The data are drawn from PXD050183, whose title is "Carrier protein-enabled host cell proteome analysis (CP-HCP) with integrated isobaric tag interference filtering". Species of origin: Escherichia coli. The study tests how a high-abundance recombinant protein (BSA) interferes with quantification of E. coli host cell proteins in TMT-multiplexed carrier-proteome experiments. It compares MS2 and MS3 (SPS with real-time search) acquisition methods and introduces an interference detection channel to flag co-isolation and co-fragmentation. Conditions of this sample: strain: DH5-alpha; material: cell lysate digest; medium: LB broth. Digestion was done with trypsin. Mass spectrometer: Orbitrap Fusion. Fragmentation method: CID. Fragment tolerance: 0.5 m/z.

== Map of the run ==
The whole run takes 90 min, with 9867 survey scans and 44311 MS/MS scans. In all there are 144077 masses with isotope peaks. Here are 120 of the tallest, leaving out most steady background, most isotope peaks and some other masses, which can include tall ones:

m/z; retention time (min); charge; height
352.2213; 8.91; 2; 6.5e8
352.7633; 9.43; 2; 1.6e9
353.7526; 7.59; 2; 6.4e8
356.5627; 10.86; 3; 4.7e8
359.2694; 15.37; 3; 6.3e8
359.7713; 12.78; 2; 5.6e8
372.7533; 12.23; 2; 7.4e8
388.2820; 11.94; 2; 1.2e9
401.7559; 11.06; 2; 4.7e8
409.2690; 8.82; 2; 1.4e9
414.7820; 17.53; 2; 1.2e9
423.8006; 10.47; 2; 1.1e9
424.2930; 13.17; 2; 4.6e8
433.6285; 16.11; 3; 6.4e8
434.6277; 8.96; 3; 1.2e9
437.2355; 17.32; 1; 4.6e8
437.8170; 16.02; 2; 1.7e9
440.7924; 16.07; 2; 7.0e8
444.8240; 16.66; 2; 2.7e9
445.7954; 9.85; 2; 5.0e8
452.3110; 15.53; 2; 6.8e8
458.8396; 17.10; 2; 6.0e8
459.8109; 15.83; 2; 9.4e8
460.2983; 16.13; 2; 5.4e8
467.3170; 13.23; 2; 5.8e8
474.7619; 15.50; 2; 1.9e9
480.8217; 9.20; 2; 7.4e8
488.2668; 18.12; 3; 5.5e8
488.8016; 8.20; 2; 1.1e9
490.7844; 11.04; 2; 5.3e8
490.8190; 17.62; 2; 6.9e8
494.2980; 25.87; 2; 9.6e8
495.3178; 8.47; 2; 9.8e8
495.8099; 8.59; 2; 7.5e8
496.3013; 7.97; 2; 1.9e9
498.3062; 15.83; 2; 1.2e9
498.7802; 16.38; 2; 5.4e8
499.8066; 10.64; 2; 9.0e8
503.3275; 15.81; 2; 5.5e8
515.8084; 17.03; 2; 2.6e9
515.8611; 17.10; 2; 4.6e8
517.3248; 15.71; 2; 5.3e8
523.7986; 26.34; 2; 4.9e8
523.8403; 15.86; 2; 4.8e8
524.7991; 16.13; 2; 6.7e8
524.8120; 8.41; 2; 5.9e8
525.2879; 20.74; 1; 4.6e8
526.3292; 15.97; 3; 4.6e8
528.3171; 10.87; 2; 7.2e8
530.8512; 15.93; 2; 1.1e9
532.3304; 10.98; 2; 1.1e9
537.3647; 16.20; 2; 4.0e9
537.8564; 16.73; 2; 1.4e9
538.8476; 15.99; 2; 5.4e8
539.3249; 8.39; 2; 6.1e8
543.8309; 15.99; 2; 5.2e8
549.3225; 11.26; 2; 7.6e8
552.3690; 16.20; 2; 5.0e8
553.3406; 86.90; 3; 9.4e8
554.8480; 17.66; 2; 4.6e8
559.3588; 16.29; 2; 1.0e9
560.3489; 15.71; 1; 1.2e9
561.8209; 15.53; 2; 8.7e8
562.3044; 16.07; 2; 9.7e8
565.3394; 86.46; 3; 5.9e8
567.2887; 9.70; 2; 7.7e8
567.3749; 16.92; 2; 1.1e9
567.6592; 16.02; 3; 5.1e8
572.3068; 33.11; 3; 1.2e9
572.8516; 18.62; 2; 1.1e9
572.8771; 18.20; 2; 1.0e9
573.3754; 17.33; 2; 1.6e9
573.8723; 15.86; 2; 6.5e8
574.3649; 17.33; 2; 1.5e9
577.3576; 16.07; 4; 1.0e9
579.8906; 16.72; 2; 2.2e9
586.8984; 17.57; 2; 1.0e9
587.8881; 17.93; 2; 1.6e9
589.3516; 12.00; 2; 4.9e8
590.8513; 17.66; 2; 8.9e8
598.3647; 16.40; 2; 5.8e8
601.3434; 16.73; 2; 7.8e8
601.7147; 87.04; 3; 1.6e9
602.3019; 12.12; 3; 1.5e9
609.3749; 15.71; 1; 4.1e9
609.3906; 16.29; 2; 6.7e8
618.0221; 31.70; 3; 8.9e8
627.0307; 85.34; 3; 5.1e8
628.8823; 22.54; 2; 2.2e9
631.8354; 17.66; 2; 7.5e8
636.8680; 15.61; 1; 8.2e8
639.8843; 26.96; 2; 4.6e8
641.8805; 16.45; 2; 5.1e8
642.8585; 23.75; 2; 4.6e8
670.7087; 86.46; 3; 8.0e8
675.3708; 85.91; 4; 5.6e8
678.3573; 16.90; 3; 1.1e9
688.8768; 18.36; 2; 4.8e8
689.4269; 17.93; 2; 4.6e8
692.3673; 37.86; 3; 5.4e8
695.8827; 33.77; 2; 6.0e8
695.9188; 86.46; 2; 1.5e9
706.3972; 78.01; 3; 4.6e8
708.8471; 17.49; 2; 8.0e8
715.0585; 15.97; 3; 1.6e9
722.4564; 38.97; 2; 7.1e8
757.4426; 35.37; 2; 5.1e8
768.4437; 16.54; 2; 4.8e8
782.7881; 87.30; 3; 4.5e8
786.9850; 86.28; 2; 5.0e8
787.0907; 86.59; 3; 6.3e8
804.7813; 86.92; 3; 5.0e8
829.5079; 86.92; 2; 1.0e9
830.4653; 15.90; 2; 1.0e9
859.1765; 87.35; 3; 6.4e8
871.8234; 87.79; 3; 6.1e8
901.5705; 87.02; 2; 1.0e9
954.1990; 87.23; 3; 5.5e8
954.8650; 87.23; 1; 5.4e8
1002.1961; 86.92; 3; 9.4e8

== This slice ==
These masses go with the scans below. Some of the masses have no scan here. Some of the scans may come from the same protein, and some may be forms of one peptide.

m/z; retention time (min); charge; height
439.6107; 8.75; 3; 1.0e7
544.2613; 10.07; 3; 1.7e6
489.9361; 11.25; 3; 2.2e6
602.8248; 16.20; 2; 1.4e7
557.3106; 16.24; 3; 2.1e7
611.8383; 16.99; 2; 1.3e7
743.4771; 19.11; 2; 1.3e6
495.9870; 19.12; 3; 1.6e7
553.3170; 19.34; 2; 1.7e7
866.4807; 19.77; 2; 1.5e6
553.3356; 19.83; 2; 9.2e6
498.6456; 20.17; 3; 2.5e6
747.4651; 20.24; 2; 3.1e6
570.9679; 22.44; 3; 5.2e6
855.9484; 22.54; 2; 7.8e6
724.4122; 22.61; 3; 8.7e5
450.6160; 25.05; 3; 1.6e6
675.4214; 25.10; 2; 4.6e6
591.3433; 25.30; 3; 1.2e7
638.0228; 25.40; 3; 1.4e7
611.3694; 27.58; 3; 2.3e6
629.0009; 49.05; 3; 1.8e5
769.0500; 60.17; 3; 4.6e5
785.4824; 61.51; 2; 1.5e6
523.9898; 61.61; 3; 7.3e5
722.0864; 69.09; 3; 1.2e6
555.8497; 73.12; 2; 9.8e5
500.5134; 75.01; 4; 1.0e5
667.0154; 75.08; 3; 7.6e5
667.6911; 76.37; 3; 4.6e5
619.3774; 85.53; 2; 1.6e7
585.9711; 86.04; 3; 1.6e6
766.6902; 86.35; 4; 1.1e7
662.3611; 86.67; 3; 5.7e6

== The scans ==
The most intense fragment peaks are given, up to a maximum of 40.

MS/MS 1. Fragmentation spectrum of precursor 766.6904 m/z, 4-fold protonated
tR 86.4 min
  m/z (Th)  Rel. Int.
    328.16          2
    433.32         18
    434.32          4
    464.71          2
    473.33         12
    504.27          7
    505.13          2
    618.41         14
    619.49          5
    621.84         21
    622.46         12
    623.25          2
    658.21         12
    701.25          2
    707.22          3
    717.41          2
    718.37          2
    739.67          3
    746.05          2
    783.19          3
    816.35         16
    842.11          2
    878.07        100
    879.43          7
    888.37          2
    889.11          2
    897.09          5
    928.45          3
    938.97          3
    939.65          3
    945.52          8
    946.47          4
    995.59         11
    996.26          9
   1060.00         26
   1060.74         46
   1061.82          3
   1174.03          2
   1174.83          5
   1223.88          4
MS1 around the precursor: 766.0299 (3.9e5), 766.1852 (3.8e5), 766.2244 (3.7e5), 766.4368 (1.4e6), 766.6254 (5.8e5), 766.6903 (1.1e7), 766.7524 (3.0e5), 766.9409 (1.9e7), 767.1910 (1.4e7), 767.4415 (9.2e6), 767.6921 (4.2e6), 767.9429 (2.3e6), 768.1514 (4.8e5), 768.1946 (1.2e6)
Ions assigned:
| m/z | ion |
|---|---|
| 433.32 | y2 |
| 504.27 | y3 |
| 618.41 | y4 |
| 717.41 | y5 |
| 945.52 | y7 |
| 473.33 | y7(2+) |
| 621.84 | b7(2+) |
| 888.37 | b12(2+) |
| 938.97 | b13(2+) |
| 995.59 | b14(2+) |
| 1060.00 | b15(2+) |
| 1223.88 | b18(2+) |
| 878.07 | b20(3+) |
| 928.45 | y7-NH3 |
| 879.43 | b12-H2O(2+) |
| 434.32 | y2 isotope |
| 505.13 | y3 isotope |
| 619.49 | y4 isotope |
| 946.47 | y7 isotope |
Peptide call: [+229.1629]-ETNVVLK[+229.1629]PGMTFTIEPMVNAGK[+229.1629] (confidence 0.90)

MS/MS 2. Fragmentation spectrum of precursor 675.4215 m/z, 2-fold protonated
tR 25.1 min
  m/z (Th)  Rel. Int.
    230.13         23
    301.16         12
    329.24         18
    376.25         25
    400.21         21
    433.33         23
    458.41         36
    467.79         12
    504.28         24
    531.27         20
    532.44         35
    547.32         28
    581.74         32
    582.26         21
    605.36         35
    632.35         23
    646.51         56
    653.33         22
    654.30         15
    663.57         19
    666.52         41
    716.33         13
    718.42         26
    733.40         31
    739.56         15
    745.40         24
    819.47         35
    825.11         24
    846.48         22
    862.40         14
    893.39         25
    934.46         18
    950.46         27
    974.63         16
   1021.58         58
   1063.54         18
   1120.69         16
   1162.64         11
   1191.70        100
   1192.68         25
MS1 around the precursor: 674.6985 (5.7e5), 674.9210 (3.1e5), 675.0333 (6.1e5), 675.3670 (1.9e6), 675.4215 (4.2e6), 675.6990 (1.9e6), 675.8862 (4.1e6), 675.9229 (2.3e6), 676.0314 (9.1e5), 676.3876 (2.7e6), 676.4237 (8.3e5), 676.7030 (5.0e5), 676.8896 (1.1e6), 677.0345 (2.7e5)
Ions assigned:
| m/z | ion |
|---|---|
| 376.25 | y1 |
| 504.28 | y3 |
| 605.36 | y4 |
| 718.42 | y5 |
| 819.47 | y6 |
| 950.46 | y7 |
| 1021.58 | y8 |
| 329.24 | b1 |
| 400.21 | b2 |
| 531.27 | b3 |
| 632.35 | b4 |
| 745.40 | b5 |
| 846.48 | b6 |
| 974.63 | b8 |
| 301.16 | a1 |
| 666.52 | p-H2O(2+) |
Peptide call: [+229.1629]-VAMTLTGAK[+229.1629] (confidence 0.99)

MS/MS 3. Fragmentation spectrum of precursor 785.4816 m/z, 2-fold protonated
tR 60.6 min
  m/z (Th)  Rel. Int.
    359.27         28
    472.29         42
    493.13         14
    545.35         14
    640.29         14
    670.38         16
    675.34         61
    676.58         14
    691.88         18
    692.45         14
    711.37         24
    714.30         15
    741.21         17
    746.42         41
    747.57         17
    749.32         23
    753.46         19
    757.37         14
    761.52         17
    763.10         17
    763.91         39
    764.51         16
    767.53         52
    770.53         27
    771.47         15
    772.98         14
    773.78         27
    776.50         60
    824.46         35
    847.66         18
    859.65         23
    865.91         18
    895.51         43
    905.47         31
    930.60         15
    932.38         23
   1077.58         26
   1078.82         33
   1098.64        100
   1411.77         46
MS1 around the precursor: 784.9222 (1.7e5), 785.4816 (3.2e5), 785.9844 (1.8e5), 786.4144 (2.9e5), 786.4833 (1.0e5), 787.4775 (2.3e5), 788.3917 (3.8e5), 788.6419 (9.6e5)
Ions assigned:
| m/z | ion |
|---|---|
| 675.34 | y4 |
| 746.42 | y5 |
| 859.65 | y6 |
| 930.60 | y7 |
| 1098.64 | y9 |
| 472.29 | b2 |
| 640.29 | b4 |
| 711.37 | b5 |
| 824.46 | b6 |
| 895.51 | b7 |
| 359.27 | b1 or y1-NH3 |
| 776.50 | p-H2O(2+) |
| 747.57 | y5 isotope |
Peptide call: [+229.1629]-ELPAALAPMAK[+229.1629] (confidence 0.99)

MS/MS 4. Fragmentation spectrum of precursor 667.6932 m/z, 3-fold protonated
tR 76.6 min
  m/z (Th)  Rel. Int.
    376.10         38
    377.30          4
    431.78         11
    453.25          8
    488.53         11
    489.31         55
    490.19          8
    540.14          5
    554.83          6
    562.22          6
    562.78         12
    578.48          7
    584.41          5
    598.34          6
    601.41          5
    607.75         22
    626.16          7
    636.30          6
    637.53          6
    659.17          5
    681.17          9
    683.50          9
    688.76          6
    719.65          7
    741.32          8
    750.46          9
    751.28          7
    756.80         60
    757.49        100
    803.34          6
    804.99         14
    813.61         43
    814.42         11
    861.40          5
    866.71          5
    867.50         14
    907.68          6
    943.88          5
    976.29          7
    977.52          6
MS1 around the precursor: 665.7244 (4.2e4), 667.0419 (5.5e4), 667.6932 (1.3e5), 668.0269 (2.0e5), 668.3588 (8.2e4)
Ions assigned:
| m/z | ion |
|---|---|
| 376.10 | y1 |
| 489.31 | y2 |
| 636.30 | y3 |
| 750.46 | y4 |
| 598.34 | y8(2+) |
| 659.17 | b4 |
| 453.25 | b6(2+) |
| 976.29 | b7 |
| 488.53 | b7(2+) |
| 562.22 | b8(2+) |
| 626.16 | b9(2+) |
| 683.50 | b10(2+) |
| 756.80 | b11(2+) |
| 813.61 | b12(2+) |
| 861.40 | y5-NH3 |
| 377.30 | y1 isotope |
| 490.19 | y2 isotope |
Peptide call: [+229.1629]-QDDAM[+15.9949]VAFQNFIK[+229.1629] (confidence 0.99)

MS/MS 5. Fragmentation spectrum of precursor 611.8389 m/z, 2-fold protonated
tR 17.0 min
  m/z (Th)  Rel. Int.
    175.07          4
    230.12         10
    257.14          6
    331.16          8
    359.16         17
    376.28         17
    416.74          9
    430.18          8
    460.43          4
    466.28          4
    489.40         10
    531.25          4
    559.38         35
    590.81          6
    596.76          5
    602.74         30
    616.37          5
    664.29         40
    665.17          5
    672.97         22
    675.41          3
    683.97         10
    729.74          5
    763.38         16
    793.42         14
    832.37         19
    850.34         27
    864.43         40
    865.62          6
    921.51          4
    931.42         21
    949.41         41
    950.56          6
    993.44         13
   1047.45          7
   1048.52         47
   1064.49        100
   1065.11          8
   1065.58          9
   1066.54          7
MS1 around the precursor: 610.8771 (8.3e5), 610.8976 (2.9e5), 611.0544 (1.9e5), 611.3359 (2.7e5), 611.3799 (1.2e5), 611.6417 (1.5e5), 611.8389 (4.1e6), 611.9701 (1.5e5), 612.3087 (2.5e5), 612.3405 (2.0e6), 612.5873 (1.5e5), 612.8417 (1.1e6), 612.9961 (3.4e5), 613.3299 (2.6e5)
Ions assigned:
| m/z | ion |
|---|---|
| 175.07 | y1 |
| 664.29 | y6 |
| 793.42 | y7 |
| 864.43 | y8 |
| 359.16 | b1 |
| 430.18 | b2 |
| 559.38 | b3 |
| 616.37 | b4 |
| 763.38 | b5 |
| 850.34 | b6 |
| 949.41 | b7 |
| 1048.52 | b8 |
| 257.14 | y2-NH3 |
| 832.37 | b6-H2O |
| 931.42 | b7-H2O |
| 331.16 | a1 |
| 531.25 | a3 |
| 921.51 | a7 |
| 602.74 | p-H2O(2+) |
| 665.17 | y6 isotope |
| 865.62 | y8 isotope |
| 950.56 | b7 isotope |
Peptide call: [+229.1629]-EAEGFSVVR (confidence 0.99)

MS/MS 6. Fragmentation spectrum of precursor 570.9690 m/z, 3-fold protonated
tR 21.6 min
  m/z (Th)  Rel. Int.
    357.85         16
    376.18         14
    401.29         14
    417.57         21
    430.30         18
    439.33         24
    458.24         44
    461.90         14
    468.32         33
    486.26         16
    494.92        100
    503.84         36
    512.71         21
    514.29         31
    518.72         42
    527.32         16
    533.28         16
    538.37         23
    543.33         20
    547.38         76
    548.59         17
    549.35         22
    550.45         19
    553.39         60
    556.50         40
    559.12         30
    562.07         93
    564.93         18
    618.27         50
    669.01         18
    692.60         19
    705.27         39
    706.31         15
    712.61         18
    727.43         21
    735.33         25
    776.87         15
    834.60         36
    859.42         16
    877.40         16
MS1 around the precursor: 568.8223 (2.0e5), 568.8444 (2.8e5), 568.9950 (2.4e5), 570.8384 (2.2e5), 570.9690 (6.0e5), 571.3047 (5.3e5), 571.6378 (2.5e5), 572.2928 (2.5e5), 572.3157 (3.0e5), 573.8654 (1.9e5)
Ions assigned:
| m/z | ion |
|---|---|
| 618.27 | y6 |
| 705.27 | y7 |
| 877.40 | y9 |
| 439.33 | y9(2+) |
| 735.33 | b5 |
| 834.60 | b6 |
| 468.32 | b7(2+) |
| 503.84 | b8(2+) |
| 547.38 | b9(2+) |
| 669.01 | b12(2+) |
| 543.33 | y5-H2O |
| 494.92 | b8-H2O(2+) |
| 538.37 | b9-H2O(2+) |
| 712.61 | b13(2+) or y14(2+) |
| 564.93 | p-H2O(3+) |
| 706.31 | y7 isotope |
Peptide call: [+229.1629]-GGYDLVTASGDASLR (confidence 0.90)

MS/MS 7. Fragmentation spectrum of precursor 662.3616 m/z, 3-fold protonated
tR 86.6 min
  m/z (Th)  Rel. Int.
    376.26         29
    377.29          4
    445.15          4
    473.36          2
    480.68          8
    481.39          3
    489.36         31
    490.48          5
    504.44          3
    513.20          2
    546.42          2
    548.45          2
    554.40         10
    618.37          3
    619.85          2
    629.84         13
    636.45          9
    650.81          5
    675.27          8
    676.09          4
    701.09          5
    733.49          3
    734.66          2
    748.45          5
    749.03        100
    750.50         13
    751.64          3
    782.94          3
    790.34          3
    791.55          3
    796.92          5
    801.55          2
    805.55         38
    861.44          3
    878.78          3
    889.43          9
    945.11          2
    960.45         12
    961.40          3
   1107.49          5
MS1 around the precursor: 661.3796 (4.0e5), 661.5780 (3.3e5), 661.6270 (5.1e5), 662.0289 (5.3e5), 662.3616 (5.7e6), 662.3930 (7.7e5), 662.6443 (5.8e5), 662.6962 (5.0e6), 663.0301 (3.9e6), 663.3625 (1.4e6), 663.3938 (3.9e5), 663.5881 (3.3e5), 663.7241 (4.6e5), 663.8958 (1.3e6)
Compared with scan 4, the neutral mass is about 15.99 Da lighter. The peaks in common include scan 4's y1, y2, y3 and y4. Shifted by that mass, divided by the ion's charge: that scan's b7 to 960.45, b7(2+) to 480.68, b8(2+) to 554.40, b10(2+) to 675.27, b11(2+) to 749.03.
Ions assigned:
| m/z | ion |
|---|---|
| 376.26 | y1 |
| 489.36 | y2 |
| 636.45 | y3 |
| 750.50 | y4 |
| 473.36 | b2 |
| 790.34 | b5 |
| 889.43 | b6 |
| 960.45 | b7 |
| 480.68 | b7(2+) |
| 1107.49 | b8 |
| 554.40 | b8(2+) |
| 675.27 | b10(2+) |
| 749.03 | b11(2+) |
| 805.55 | b12(2+) |
| 733.49 | y4-NH3 |
| 377.29 | y1 isotope |
| 490.48 | y2 isotope |
| 751.64 | y4 isotope |
| 961.40 | b7 isotope |
Peptide call: [+229.1629]-QDDAMVAFQNFIK[+229.1629] (confidence 0.99)

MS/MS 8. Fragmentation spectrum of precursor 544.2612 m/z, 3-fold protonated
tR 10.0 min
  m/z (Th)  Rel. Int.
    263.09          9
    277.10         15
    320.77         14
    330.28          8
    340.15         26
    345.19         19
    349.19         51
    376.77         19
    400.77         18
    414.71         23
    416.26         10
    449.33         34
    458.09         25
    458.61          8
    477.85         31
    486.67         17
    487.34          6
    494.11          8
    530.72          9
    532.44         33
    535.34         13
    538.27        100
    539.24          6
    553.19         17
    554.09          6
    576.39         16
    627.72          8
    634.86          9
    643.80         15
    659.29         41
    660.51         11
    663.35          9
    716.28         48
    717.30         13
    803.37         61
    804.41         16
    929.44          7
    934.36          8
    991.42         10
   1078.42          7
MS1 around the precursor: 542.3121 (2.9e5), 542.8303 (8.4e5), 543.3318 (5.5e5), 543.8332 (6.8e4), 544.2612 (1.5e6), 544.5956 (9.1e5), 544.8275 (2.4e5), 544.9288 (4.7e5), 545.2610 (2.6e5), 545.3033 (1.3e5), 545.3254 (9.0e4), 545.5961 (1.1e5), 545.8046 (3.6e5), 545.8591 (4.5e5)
Ions assigned:
| m/z | ion |
|---|---|
| 659.29 | y6 |
| 330.28 | y6(2+) |
| 716.28 | y7 |
| 803.37 | y8 |
| 934.36 | y9 |
| 991.42 | y10 |
| 1078.42 | y11 |
| 643.80 | y13(2+) |
| 345.19 | b1 |
| 416.26 | b2 |
| 553.19 | b3 |
| 277.10 | b3(2+) |
| 320.77 | b4(2+) |
| 349.19 | b5(2+) |
| 414.71 | b6(2+) |
| 458.09 | b7(2+) |
| 486.67 | b8(2+) |
| 627.72 | b11(2+) |
| 663.35 | b12(2+) |
| 530.72 | y11-H2O(2+) |
| 634.86 | y13-H2O(2+) |
| 449.33 | b7-H2O(2+) |
| 477.85 | b8-H2O(2+) |
| 535.34 | b9(2+) or b3-H2O |
| 538.27 | p-H2O(3+) |
| 554.09 | b3 isotope |
| 717.30 | y7 isotope |
| 804.41 | y8 isotope |
Peptide call: [+229.1629]-DAHSGMSGPNAAMR (confidence 0.99)

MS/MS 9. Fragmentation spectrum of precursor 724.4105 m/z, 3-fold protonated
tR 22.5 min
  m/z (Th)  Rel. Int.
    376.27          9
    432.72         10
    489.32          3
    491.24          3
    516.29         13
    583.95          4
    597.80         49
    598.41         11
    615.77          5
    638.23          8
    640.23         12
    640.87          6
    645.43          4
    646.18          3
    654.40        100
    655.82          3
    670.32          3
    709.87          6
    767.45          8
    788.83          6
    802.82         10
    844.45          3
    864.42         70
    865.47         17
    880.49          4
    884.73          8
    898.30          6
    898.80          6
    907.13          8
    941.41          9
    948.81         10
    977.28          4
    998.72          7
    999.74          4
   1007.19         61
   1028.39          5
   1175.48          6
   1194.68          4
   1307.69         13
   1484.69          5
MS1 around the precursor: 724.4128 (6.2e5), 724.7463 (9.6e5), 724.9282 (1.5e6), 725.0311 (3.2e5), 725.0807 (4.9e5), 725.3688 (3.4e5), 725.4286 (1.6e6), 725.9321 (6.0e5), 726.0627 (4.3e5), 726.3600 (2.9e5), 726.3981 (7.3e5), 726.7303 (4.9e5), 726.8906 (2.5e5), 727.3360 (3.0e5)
Ions assigned:
| m/z | ion |
|---|---|
| 376.27 | y1 |
| 491.24 | y2 |
| 638.23 | y3 |
| 864.42 | y5 |
| 432.72 | y5(2+) |
| 489.32 | y6(2+) |
| 516.29 | b5(2+) |
| 1194.68 | b6 |
| 597.80 | b6(2+) |
| 1307.69 | b7 |
| 654.40 | b7(2+) |
| 898.30 | b11(2+) |
| 645.43 | b7-H2O(2+) |
| 865.47 | y5 isotope |
Peptide call: [+229.1629]-K[+229.1629]NNSEYIPEFDK[+229.1629] (confidence 0.99)

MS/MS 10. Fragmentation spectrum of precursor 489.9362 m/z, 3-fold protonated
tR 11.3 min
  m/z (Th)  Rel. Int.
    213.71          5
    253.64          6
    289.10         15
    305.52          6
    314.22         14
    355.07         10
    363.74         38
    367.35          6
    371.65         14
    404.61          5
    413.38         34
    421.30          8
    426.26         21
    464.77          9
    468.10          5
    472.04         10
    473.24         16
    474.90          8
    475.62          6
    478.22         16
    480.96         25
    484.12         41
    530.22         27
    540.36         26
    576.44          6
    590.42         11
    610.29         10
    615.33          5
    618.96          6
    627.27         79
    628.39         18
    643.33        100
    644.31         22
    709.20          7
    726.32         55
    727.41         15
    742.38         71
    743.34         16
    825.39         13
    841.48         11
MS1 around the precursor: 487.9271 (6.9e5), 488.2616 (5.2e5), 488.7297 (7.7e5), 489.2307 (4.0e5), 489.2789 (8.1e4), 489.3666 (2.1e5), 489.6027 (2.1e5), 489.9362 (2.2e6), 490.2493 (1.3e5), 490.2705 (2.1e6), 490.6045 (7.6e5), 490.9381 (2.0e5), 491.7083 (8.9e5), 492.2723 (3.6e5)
Ions assigned:
| m/z | ion |
|---|---|
| 289.10 | y3 |
| 426.26 | y4 |
| 213.71 | y4(2+) |
| 540.36 | y5 |
| 627.27 | y6 |
| 314.22 | y6(2+) |
| 726.32 | y7 |
| 363.74 | y7(2+) |
| 825.39 | y8 |
| 413.38 | y8(2+) |
| 473.24 | b3 |
| 530.22 | b4 |
| 643.33 | b5 |
| 742.38 | b6 |
| 371.65 | b6(2+) |
| 841.48 | b7 |
| 421.30 | b7(2+) |
| 464.77 | b8(2+) |
| 590.42 | b10(2+) |
| 618.96 | b11(2+) |
| 615.33 | a5 |
| 484.12 | p-H2O(3+) |
| 628.39 | y6 isotope |
| 644.31 | b5 isotope |
| 727.41 | y7 isotope |
| 743.34 | b6 isotope |
Peptide call: [+229.1629]-GADGIVVSNHGGR (confidence 0.99)

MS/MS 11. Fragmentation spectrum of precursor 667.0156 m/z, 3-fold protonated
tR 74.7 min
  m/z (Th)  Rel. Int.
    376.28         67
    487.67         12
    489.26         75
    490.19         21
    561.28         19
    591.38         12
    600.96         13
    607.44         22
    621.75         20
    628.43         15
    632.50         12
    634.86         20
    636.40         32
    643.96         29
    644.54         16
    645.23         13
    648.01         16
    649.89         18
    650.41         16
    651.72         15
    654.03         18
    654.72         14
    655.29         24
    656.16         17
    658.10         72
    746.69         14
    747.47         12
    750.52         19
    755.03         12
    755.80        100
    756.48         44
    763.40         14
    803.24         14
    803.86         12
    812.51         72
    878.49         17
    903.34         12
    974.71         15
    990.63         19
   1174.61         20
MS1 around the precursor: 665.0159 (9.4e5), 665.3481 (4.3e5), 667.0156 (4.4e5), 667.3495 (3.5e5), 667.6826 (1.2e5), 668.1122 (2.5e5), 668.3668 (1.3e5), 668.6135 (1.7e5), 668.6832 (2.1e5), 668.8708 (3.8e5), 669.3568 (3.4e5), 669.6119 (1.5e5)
Against scan 7, the neutral mass is about 13.96 Da heavier. Recurring here: that scan's y1, y2, y3 and y4. Shifted by that mass, divided by the ion's charge: scan 7's b6 to 903.34 (b8 here), b7(2+) to 487.67 (b9(2+) here), b8(2+) to 561.28 (b10(2+) here), b11(2+) to 755.80 (b13(2+) here), b12(2+) to 812.51 (b14(2+) here).
Ions assigned:
| m/z | ion |
|---|---|
| 376.28 | y1 |
| 489.26 | y2 |
| 636.40 | y3 |
| 750.52 | y4 |
| 878.49 | y5 |
| 903.34 | b8 |
| 487.67 | b9(2+) |
| 561.28 | b10(2+) |
| 755.80 | b13(2+) |
| 812.51 | b14(2+) |
| 655.29 | b6-H2O |
| 490.19 | y2 isotope |
Peptide call: SRQDDAMVAFQNFIK[+229.1629] (confidence 0.99)

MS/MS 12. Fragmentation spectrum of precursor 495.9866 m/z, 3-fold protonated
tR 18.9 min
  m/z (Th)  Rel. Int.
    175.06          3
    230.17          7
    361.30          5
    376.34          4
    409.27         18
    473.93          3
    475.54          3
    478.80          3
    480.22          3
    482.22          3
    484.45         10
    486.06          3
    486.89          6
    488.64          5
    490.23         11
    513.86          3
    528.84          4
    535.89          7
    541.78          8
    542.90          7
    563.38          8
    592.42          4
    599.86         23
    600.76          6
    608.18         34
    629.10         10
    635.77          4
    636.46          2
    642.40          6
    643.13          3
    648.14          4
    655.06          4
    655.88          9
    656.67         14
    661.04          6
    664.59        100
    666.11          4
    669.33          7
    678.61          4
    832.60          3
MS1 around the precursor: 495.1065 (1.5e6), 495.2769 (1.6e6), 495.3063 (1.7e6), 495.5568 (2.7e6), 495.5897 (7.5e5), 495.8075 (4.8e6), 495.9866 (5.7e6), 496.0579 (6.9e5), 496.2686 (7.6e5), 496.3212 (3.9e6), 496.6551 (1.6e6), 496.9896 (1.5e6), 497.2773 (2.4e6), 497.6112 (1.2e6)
Ions assigned:
| m/z | ion |
|---|---|
| 175.06 | y1 |
| 669.33 | y6 |
| 513.86 | y7(2+) |
| 563.38 | y8(2+) |
| 361.30 | b1 |
| 409.27 | b3(2+) |
| 599.86 | b7(2+) |
| 656.67 | b8(2+) |
| 490.23 | p-H2O(3+) |
Peptide call: [+229.1629]-MVK[+229.1629]PGINLR (confidence 0.99)

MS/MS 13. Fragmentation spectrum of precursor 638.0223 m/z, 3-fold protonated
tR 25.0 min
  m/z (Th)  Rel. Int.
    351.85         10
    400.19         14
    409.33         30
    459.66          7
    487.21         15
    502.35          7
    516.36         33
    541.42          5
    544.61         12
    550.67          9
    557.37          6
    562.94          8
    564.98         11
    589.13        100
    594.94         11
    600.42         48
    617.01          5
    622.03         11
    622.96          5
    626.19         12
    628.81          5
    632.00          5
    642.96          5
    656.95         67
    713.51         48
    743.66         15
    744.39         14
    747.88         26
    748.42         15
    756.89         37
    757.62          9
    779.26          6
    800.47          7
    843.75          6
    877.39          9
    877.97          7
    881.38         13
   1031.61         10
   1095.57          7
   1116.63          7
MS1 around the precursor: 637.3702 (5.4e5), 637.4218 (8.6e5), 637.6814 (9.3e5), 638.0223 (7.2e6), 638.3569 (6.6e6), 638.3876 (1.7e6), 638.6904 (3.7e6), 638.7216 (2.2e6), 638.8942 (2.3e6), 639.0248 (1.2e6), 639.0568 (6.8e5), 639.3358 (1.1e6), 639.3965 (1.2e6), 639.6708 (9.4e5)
Ions assigned:
| m/z | ion |
|---|---|
| 400.19 | y3 |
| 487.21 | y4 |
| 881.38 | y8 |
| 1095.57 | y10 |
| 351.85 | b2(2+) |
| 409.33 | b3(2+) |
| 1031.61 | b5 |
| 516.36 | b5(2+) |
| 564.98 | b6(2+) |
| 656.95 | b8(2+) |
| 756.89 | b10(2+) |
| 589.13 | b12(3+) |
| 800.47 | b3-NH3 |
| 600.42 | y5 or b7(2+) |
| 713.51 | b9(2+) or y6 |
| 748.42 | b10-H2O(2+) or b10-NH3(2+) |
Peptide call: [+229.1629]-K[+229.1629]DDTIPAIISHDE (confidence 0.99)

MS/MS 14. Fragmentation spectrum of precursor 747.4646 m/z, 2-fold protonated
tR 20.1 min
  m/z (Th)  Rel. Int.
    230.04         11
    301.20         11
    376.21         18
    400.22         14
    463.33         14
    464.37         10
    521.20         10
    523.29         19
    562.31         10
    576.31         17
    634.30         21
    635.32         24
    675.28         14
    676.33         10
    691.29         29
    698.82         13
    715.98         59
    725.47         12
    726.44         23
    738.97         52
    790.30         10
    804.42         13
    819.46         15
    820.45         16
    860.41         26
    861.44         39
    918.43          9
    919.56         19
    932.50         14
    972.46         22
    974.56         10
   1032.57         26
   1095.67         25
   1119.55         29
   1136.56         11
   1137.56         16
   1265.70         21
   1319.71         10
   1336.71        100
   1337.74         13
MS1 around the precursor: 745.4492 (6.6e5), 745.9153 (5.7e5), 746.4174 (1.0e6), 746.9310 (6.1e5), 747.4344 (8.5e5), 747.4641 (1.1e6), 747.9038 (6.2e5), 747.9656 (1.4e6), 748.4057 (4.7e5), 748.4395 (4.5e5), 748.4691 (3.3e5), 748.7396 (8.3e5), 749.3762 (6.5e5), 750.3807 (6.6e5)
Ions assigned:
| m/z | ion |
|---|---|
| 376.21 | y1 |
| 463.33 | y2 |
| 576.31 | y3 |
| 675.28 | y4 |
| 301.20 | b1 |
| 400.22 | b2 |
| 691.29 | b4 |
| 819.46 | b5 |
| 918.43 | b6 |
Peptide call: [+229.1629]-AVYQQVISK[+229.1629] (confidence 0.99)

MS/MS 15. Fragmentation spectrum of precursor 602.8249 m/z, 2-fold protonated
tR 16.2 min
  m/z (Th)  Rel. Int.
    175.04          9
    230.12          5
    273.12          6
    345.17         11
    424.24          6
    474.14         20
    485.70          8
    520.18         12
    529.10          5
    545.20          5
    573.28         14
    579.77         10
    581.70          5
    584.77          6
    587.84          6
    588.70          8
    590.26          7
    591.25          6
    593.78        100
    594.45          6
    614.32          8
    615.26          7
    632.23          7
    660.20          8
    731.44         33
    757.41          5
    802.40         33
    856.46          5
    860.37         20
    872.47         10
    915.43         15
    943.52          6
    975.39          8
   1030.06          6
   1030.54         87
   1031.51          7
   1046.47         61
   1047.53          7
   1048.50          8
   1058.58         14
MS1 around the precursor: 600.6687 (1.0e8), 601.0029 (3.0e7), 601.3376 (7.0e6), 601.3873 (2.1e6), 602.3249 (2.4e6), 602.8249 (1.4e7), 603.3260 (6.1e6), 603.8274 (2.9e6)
Ions assigned:
| m/z | ion |
|---|---|
| 175.04 | y1 |
| 731.44 | y7 |
| 860.37 | y8 |
| 345.17 | b1 |
| 573.28 | b3 |
| 660.20 | b4 |
| 802.40 | b6 |
| 915.43 | b7 |
| 1030.54 | b8 |
| 614.32 | y6-H2O |
| 474.14 | b2 or y4 |
| 593.78 | p-H2O(2+) |
| 1031.51 | b8 isotope |
Peptide call: [+229.1629]-DEVSAALDR (confidence 0.99)

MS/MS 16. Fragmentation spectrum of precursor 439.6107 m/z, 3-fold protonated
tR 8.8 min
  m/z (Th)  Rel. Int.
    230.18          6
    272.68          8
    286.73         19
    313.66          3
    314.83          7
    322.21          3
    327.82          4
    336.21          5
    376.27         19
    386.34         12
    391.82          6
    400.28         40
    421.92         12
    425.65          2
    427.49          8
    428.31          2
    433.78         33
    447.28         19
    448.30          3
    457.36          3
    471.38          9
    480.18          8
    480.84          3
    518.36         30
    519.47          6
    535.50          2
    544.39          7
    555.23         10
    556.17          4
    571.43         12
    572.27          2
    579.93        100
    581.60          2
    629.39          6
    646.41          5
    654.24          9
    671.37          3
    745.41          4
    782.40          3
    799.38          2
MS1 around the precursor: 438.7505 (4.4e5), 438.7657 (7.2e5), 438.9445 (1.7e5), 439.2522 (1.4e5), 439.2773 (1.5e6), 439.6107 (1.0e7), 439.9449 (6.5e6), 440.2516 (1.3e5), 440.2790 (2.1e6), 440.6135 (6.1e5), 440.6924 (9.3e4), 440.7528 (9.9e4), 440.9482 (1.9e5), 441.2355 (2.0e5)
Ions assigned:
| m/z | ion |
|---|---|
| 376.27 | y1 |
| 447.28 | y2 |
| 518.36 | y3 |
| 646.41 | y4 |
| 745.41 | y5 |
| 386.34 | b1 |
| 286.73 | b3(2+) |
| 671.37 | b4 |
| 336.21 | b4(2+) |
| 799.38 | b5 |
| 400.28 | b5(2+) |
| 471.38 | b7(2+) |
| 629.39 | y4-NH3 |
| 555.23 | b3-NH3 |
| 782.40 | b5-NH3 |
| 544.39 | a3 |
| 433.78 | p-H2O(3+) |
| 448.30 | y2 isotope |
| 519.47 | y3 isotope |
| 556.17 | b3-NH3 isotope |
Peptide call: [+229.1629]-RGEVQAAK[+229.1629] (confidence 0.99)

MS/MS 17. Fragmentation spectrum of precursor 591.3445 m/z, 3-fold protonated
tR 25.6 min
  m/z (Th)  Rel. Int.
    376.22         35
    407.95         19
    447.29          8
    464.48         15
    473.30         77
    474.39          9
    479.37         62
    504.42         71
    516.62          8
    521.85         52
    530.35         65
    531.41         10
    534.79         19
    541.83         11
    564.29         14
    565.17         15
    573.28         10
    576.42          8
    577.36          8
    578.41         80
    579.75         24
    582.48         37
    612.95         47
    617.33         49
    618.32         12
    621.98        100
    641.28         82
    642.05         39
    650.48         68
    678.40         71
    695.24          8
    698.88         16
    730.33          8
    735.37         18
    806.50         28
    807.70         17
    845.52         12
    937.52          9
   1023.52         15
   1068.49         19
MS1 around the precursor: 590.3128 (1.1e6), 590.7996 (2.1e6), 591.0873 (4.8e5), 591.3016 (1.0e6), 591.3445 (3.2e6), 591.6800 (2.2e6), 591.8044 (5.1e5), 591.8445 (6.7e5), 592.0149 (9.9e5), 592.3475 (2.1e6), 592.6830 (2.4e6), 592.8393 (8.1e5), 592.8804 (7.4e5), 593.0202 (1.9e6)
Ions assigned:
| m/z | ion |
|---|---|
| 376.22 | y1 |
| 473.30 | y2 |
| 530.35 | y3 |
| 617.33 | y4 |
| 730.33 | y5 |
| 845.52 | y6 |
| 407.95 | b6(2+) |
| 464.48 | b7(2+) |
| 521.85 | b8(2+) |
| 578.41 | b9(2+) |
| 621.98 | b10(2+) |
| 650.48 | b11(2+) |
| 698.88 | b12(2+) |
| 612.95 | b10-H2O(2+) |
| 474.39 | y2 isotope |
| 531.41 | y3 isotope |
| 618.32 | y4 isotope |
Peptide call: [+229.1629]-GHTAAFIDLSGPK[+229.1629] (confidence 0.99)

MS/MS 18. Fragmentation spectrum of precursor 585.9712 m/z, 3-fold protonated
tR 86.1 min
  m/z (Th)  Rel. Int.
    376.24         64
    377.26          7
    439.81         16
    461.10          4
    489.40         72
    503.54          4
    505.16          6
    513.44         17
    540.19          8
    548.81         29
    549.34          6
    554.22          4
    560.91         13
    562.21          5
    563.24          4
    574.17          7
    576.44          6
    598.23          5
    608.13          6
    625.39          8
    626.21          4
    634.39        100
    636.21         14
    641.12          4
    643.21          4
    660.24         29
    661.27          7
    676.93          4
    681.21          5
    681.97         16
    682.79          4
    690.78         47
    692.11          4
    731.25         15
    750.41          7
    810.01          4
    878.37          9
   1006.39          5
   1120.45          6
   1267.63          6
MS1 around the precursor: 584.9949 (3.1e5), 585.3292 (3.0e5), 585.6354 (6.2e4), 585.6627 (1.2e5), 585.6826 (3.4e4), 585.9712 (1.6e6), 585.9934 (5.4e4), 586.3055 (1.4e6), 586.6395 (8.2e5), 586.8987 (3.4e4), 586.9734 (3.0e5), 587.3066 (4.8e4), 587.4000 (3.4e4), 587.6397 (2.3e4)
Compared with scan 7, this peptide measures about 229.17 Da lighter. Recurring here: scan 7's y1, y2, y3 and y4. Moved by the same mass, divided by the ion's charge: that scan's b6 to 660.24, b7 to 731.25, b8 to 878.37, b10(2+) to 560.91, b11(2+) to 634.39.
Ions assigned:
| m/z | ion |
|---|---|
| 376.24 | y1 |
| 489.40 | y2 |
| 636.21 | y3 |
| 750.41 | y4 |
| 513.44 | y6(2+) |
| 548.81 | y7(2+) |
| 598.23 | y8(2+) |
| 660.24 | b6 |
| 731.25 | b7 |
| 878.37 | b8 |
| 1006.39 | b9 |
| 1120.45 | b10 |
| 560.91 | b10(2+) |
| 1267.63 | b11 |
| 634.39 | b11(2+) |
| 690.78 | b12(2+) |
| 643.21 | b6-NH3 |
| 625.39 | b11-H2O(2+) |
| 681.97 | b12-H2O(2+) |
| 439.81 | b8(2+) or y5(2+) |
| 377.26 | y1 isotope |
| 661.27 | b6 isotope |
Peptide call: QDDAMVAFQNFIK[+229.1629] (confidence 0.99)

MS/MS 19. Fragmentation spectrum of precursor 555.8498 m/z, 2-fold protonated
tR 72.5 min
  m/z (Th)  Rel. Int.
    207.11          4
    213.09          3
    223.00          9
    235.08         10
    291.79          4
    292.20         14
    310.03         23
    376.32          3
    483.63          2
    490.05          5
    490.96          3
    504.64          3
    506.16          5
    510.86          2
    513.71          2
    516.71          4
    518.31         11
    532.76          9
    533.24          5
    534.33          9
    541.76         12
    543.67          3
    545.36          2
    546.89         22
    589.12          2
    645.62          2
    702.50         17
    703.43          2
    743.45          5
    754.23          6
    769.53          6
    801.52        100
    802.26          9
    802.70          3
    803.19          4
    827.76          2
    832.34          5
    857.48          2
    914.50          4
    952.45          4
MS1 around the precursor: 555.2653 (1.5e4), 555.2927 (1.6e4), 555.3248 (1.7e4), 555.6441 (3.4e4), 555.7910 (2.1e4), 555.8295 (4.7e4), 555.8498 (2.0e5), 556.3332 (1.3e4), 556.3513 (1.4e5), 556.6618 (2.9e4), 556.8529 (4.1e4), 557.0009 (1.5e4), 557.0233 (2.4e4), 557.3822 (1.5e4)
Ions assigned:
| m/z | ion |
|---|---|
| 213.09 | y2 |
| 310.03 | y3 |
| 702.50 | b4 |
| 801.52 | b5 |
| 518.31 | b7(2+) |
| 292.20 | y3-H2O |
| 546.89 | p-H2O(2+) |
| 703.43 | b4 isotope |
Peptide call: [+229.1629]-VIFLVPHG (confidence 0.98)

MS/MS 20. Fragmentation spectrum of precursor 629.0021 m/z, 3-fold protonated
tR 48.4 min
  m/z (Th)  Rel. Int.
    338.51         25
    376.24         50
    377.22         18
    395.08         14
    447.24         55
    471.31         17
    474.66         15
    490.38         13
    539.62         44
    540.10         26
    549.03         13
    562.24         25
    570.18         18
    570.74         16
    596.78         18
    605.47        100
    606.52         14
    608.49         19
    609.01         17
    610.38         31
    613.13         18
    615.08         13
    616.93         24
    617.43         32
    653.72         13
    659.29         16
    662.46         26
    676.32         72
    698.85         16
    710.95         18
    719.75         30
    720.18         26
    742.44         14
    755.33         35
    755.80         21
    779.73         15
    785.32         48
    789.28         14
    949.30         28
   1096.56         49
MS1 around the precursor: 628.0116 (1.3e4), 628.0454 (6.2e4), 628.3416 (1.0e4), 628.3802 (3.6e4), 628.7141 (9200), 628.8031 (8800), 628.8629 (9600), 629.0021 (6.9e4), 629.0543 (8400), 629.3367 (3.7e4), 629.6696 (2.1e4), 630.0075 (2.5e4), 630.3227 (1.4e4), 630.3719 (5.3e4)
Ions assigned:
| m/z | ion |
|---|---|
| 376.24 | y1 |
| 447.24 | y2 |
| 562.24 | y3 |
| 789.28 | y5 |
| 949.30 | b7 |
| 1096.56 | b8 |
| 549.03 | b8(2+) |
| 662.46 | b10(2+) |
| 755.33 | b12(2+) |
| 539.62 | b8-H2O(2+) |
| 710.95 | b11-H2O(2+) |
| 605.47 | y9(2+) or b9(2+) |
| 659.29 | y4-NH3 or b4-NH3 |
| 676.32 | y4 or b4 |
| 377.22 | y1 isotope |
Peptide call: [+229.1629]-VTDMDGTFLNDAK[+229.1629] (confidence 0.99)

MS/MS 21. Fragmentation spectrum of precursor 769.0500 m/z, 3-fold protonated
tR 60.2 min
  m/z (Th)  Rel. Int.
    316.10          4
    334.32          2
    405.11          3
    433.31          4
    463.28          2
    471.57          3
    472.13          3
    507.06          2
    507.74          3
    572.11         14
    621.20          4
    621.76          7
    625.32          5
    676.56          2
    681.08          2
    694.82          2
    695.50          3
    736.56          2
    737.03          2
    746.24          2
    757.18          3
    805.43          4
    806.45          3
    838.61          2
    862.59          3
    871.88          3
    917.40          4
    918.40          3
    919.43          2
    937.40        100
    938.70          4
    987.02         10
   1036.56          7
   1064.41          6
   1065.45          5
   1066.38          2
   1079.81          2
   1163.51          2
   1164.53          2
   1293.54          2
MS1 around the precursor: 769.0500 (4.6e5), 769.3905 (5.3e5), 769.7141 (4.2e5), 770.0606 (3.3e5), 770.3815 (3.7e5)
Ions assigned:
| m/z | ion |
|---|---|
| 746.24 | y6 |
| 917.40 | y8 |
| 1064.41 | y9 |
| 1163.51 | y10 |
| 871.88 | y15(2+) |
| 805.43 | b5 |
| 572.11 | b8(2+) |
| 937.40 | y16-NH3(2+) |
| 806.45 | b5 isotope |
Peptide call: [+229.1629]-DAFLEHAEVFGNYYGTSR (confidence 0.99)

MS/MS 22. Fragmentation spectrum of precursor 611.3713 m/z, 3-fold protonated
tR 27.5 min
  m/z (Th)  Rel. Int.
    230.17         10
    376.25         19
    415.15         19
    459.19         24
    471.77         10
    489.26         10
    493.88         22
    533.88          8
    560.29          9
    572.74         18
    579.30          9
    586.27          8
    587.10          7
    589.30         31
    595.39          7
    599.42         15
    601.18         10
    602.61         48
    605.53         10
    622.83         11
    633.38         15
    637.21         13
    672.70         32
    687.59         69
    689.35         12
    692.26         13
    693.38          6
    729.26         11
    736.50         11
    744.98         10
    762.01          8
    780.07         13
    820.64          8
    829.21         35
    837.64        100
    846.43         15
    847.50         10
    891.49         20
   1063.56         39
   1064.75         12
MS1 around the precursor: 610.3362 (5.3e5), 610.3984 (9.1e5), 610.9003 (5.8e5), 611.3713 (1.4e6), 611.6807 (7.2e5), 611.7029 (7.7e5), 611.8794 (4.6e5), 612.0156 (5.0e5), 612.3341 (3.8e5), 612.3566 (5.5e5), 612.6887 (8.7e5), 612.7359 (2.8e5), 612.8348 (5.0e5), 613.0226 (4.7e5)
Ions assigned:
| m/z | ion |
|---|---|
| 489.26 | y4 |
| 846.43 | y7 |
| 602.61 | y8(2+) |
| 687.59 | y10(2+) |
| 744.98 | y11(2+) |
| 459.19 | b2 |
| 493.88 | b5(2+) |
| 672.70 | b8(2+) |
| 736.50 | b9(2+) |
| 780.07 | b10(2+) |
| 829.21 | b11(2+) |
| 820.64 | b11-H2O(2+) |
| 605.53 | p-H2O(3+) |
| 847.50 | y7 isotope |
Peptide call: [+229.1629]-NDGIK[+229.1629]PFIQSVR (confidence 0.99)

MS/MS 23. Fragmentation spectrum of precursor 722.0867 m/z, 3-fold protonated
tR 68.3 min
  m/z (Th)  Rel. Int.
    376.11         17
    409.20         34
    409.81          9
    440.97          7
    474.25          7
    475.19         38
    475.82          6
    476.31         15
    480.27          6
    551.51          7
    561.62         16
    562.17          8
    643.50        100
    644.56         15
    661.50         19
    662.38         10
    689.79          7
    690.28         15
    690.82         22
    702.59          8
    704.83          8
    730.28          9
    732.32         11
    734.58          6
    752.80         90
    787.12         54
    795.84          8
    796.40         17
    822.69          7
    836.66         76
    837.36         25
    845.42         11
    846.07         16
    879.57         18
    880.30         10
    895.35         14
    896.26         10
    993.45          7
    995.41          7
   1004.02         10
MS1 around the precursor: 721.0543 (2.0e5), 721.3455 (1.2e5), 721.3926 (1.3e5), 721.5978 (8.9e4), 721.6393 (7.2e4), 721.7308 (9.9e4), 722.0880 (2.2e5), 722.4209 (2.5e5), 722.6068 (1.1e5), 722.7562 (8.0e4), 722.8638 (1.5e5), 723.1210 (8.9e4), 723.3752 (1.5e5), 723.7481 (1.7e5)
Ions assigned:
| m/z | ion |
|---|---|
| 376.11 | y1 |
| 475.19 | y2 |
| 732.32 | y5 |
| 409.20 | b3(2+) |
| 480.27 | b5(2+) |
| 561.62 | b6(2+) |
| 643.50 | b7(2+) |
| 752.80 | b9(2+) |
| 796.40 | b10(2+) |
| 845.42 | b11(2+) |
| 895.35 | b12(2+) |
Peptide call: [+229.1629]-K[+229.1629]DDAAYYFASVVK[+229.1629] (confidence 0.99)

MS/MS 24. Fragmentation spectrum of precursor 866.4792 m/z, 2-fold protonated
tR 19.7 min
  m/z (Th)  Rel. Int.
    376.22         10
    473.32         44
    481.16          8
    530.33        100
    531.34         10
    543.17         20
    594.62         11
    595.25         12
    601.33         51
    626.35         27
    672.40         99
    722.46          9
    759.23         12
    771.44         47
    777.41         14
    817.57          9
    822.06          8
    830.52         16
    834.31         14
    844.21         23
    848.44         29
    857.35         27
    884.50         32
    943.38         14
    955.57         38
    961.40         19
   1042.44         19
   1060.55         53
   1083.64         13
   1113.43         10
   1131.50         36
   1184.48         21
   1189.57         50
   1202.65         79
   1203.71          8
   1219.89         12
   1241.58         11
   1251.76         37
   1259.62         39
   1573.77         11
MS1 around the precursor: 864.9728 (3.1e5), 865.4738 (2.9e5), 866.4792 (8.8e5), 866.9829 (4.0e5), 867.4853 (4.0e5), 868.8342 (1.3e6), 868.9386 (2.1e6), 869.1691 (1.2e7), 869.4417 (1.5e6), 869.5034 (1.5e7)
Ions assigned: -
Peptide call: unassigned

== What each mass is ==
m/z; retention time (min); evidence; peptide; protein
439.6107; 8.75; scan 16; [+229.1629]-RGEVQAAK[+229.1629]; lldD
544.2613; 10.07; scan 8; [+229.1629]-DAHSGMSGPNAAMR; lldD
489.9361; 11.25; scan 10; [+229.1629]-GADGIVVSNHGGR; lldD
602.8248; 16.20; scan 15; [+229.1629]-DEVSAALDR; dcd
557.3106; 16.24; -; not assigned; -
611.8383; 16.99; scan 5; [+229.1629]-EAEGFSVVR; map
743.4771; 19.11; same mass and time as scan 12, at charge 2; [+229.1629]-MVK[+229.1629]PGINLR; map
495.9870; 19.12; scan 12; [+229.1629]-MVK[+229.1629]PGINLR; map
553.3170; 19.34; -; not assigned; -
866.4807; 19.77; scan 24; not assigned; -
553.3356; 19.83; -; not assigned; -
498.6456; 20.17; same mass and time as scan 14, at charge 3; [+229.1629]-AVYQQVISK[+229.1629]; cpoB
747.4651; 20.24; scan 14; [+229.1629]-AVYQQVISK[+229.1629]; cpoB
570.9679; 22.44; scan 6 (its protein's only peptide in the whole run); [+229.1629]-GGYDLVTASGDASLR; ydcS (rests on one peptide)
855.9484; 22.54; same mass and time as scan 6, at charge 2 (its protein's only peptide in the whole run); [+229.1629]-GGYDLVTASGDASLR; ydcS (rests on one peptide)
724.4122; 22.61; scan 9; [+229.1629]-K[+229.1629]NNSEYIPEFDK[+229.1629]; lpxM
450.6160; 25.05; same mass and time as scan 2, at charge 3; [+229.1629]-VAMTLTGAK[+229.1629]; lldD
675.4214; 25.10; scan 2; [+229.1629]-VAMTLTGAK[+229.1629]; lldD
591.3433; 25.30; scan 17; [+229.1629]-GHTAAFIDLSGPK[+229.1629]; dcd
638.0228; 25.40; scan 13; [+229.1629]-K[+229.1629]DDTIPAIISHDE; map
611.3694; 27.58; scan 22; [+229.1629]-NDGIK[+229.1629]PFIQSVR; lpxM
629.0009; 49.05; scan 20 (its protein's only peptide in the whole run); [+229.1629]-VTDMDGTFLNDAK[+229.1629]; ybiV (rests on one peptide)
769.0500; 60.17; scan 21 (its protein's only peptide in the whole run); [+229.1629]-DAFLEHAEVFGNYYGTSR; gmk (rests on one peptide)
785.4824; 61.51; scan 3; [+229.1629]-ELPAALAPMAK[+229.1629]; lldD
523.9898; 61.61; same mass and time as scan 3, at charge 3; [+229.1629]-ELPAALAPMAK[+229.1629]; lldD
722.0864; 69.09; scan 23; [+229.1629]-K[+229.1629]DDAAYYFASVVK[+229.1629]; cpoB
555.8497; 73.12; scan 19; [+229.1629]-VIFLVPHG; lpxM
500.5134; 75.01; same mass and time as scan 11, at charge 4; SRQDDAMVAFQNFIK[+229.1629]; cpoB
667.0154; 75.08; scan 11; SRQDDAMVAFQNFIK[+229.1629]; cpoB
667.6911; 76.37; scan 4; [+229.1629]-QDDAM[+15.9949]VAFQNFIK[+229.1629]; cpoB
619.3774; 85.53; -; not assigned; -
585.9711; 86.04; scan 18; QDDAMVAFQNFIK[+229.1629]; cpoB
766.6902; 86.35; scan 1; [+229.1629]-ETNVVLK[+229.1629]PGMTFTIEPMVNAGK[+229.1629]; map
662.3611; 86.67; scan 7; [+229.1629]-QDDAMVAFQNFIK[+229.1629]; cpoB

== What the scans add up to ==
- Scans 1, 5, 12 and 13: 4 peptides of Methionine aminopeptidase (map, P0AE20). These scans cover residues 139-147, 158-166, 190-211 and 252-264 of its 264 residues.
- Scans 2, 3, 8, 10 and 16: 5 peptides of L-lactate dehydrogenase (lldD, P33232). These scans cover residues 87-94, 167-180, 266-278, 357-365 and 382-392 of its 396 residues.
- Scans 4, 7, 11, 14, 18 and 23: 4 peptides of Cell division coordinator CpoB (cpoB, P45955). These scans cover residues 157-171, 196-208 and 238-246 of its 263 residues.
- Scans 9, 19 and 22: 3 peptides of Lipid A biosynthesis myristoyltransferase (lpxM, P24205). These scans cover residues 5-16, 133-140 and 188-199 of its 323 residues.
- Scans 15 and 17: 2 peptides of dCTP deaminase (dcd, P63902). These scans cover residues 46-67 of its 193 residues.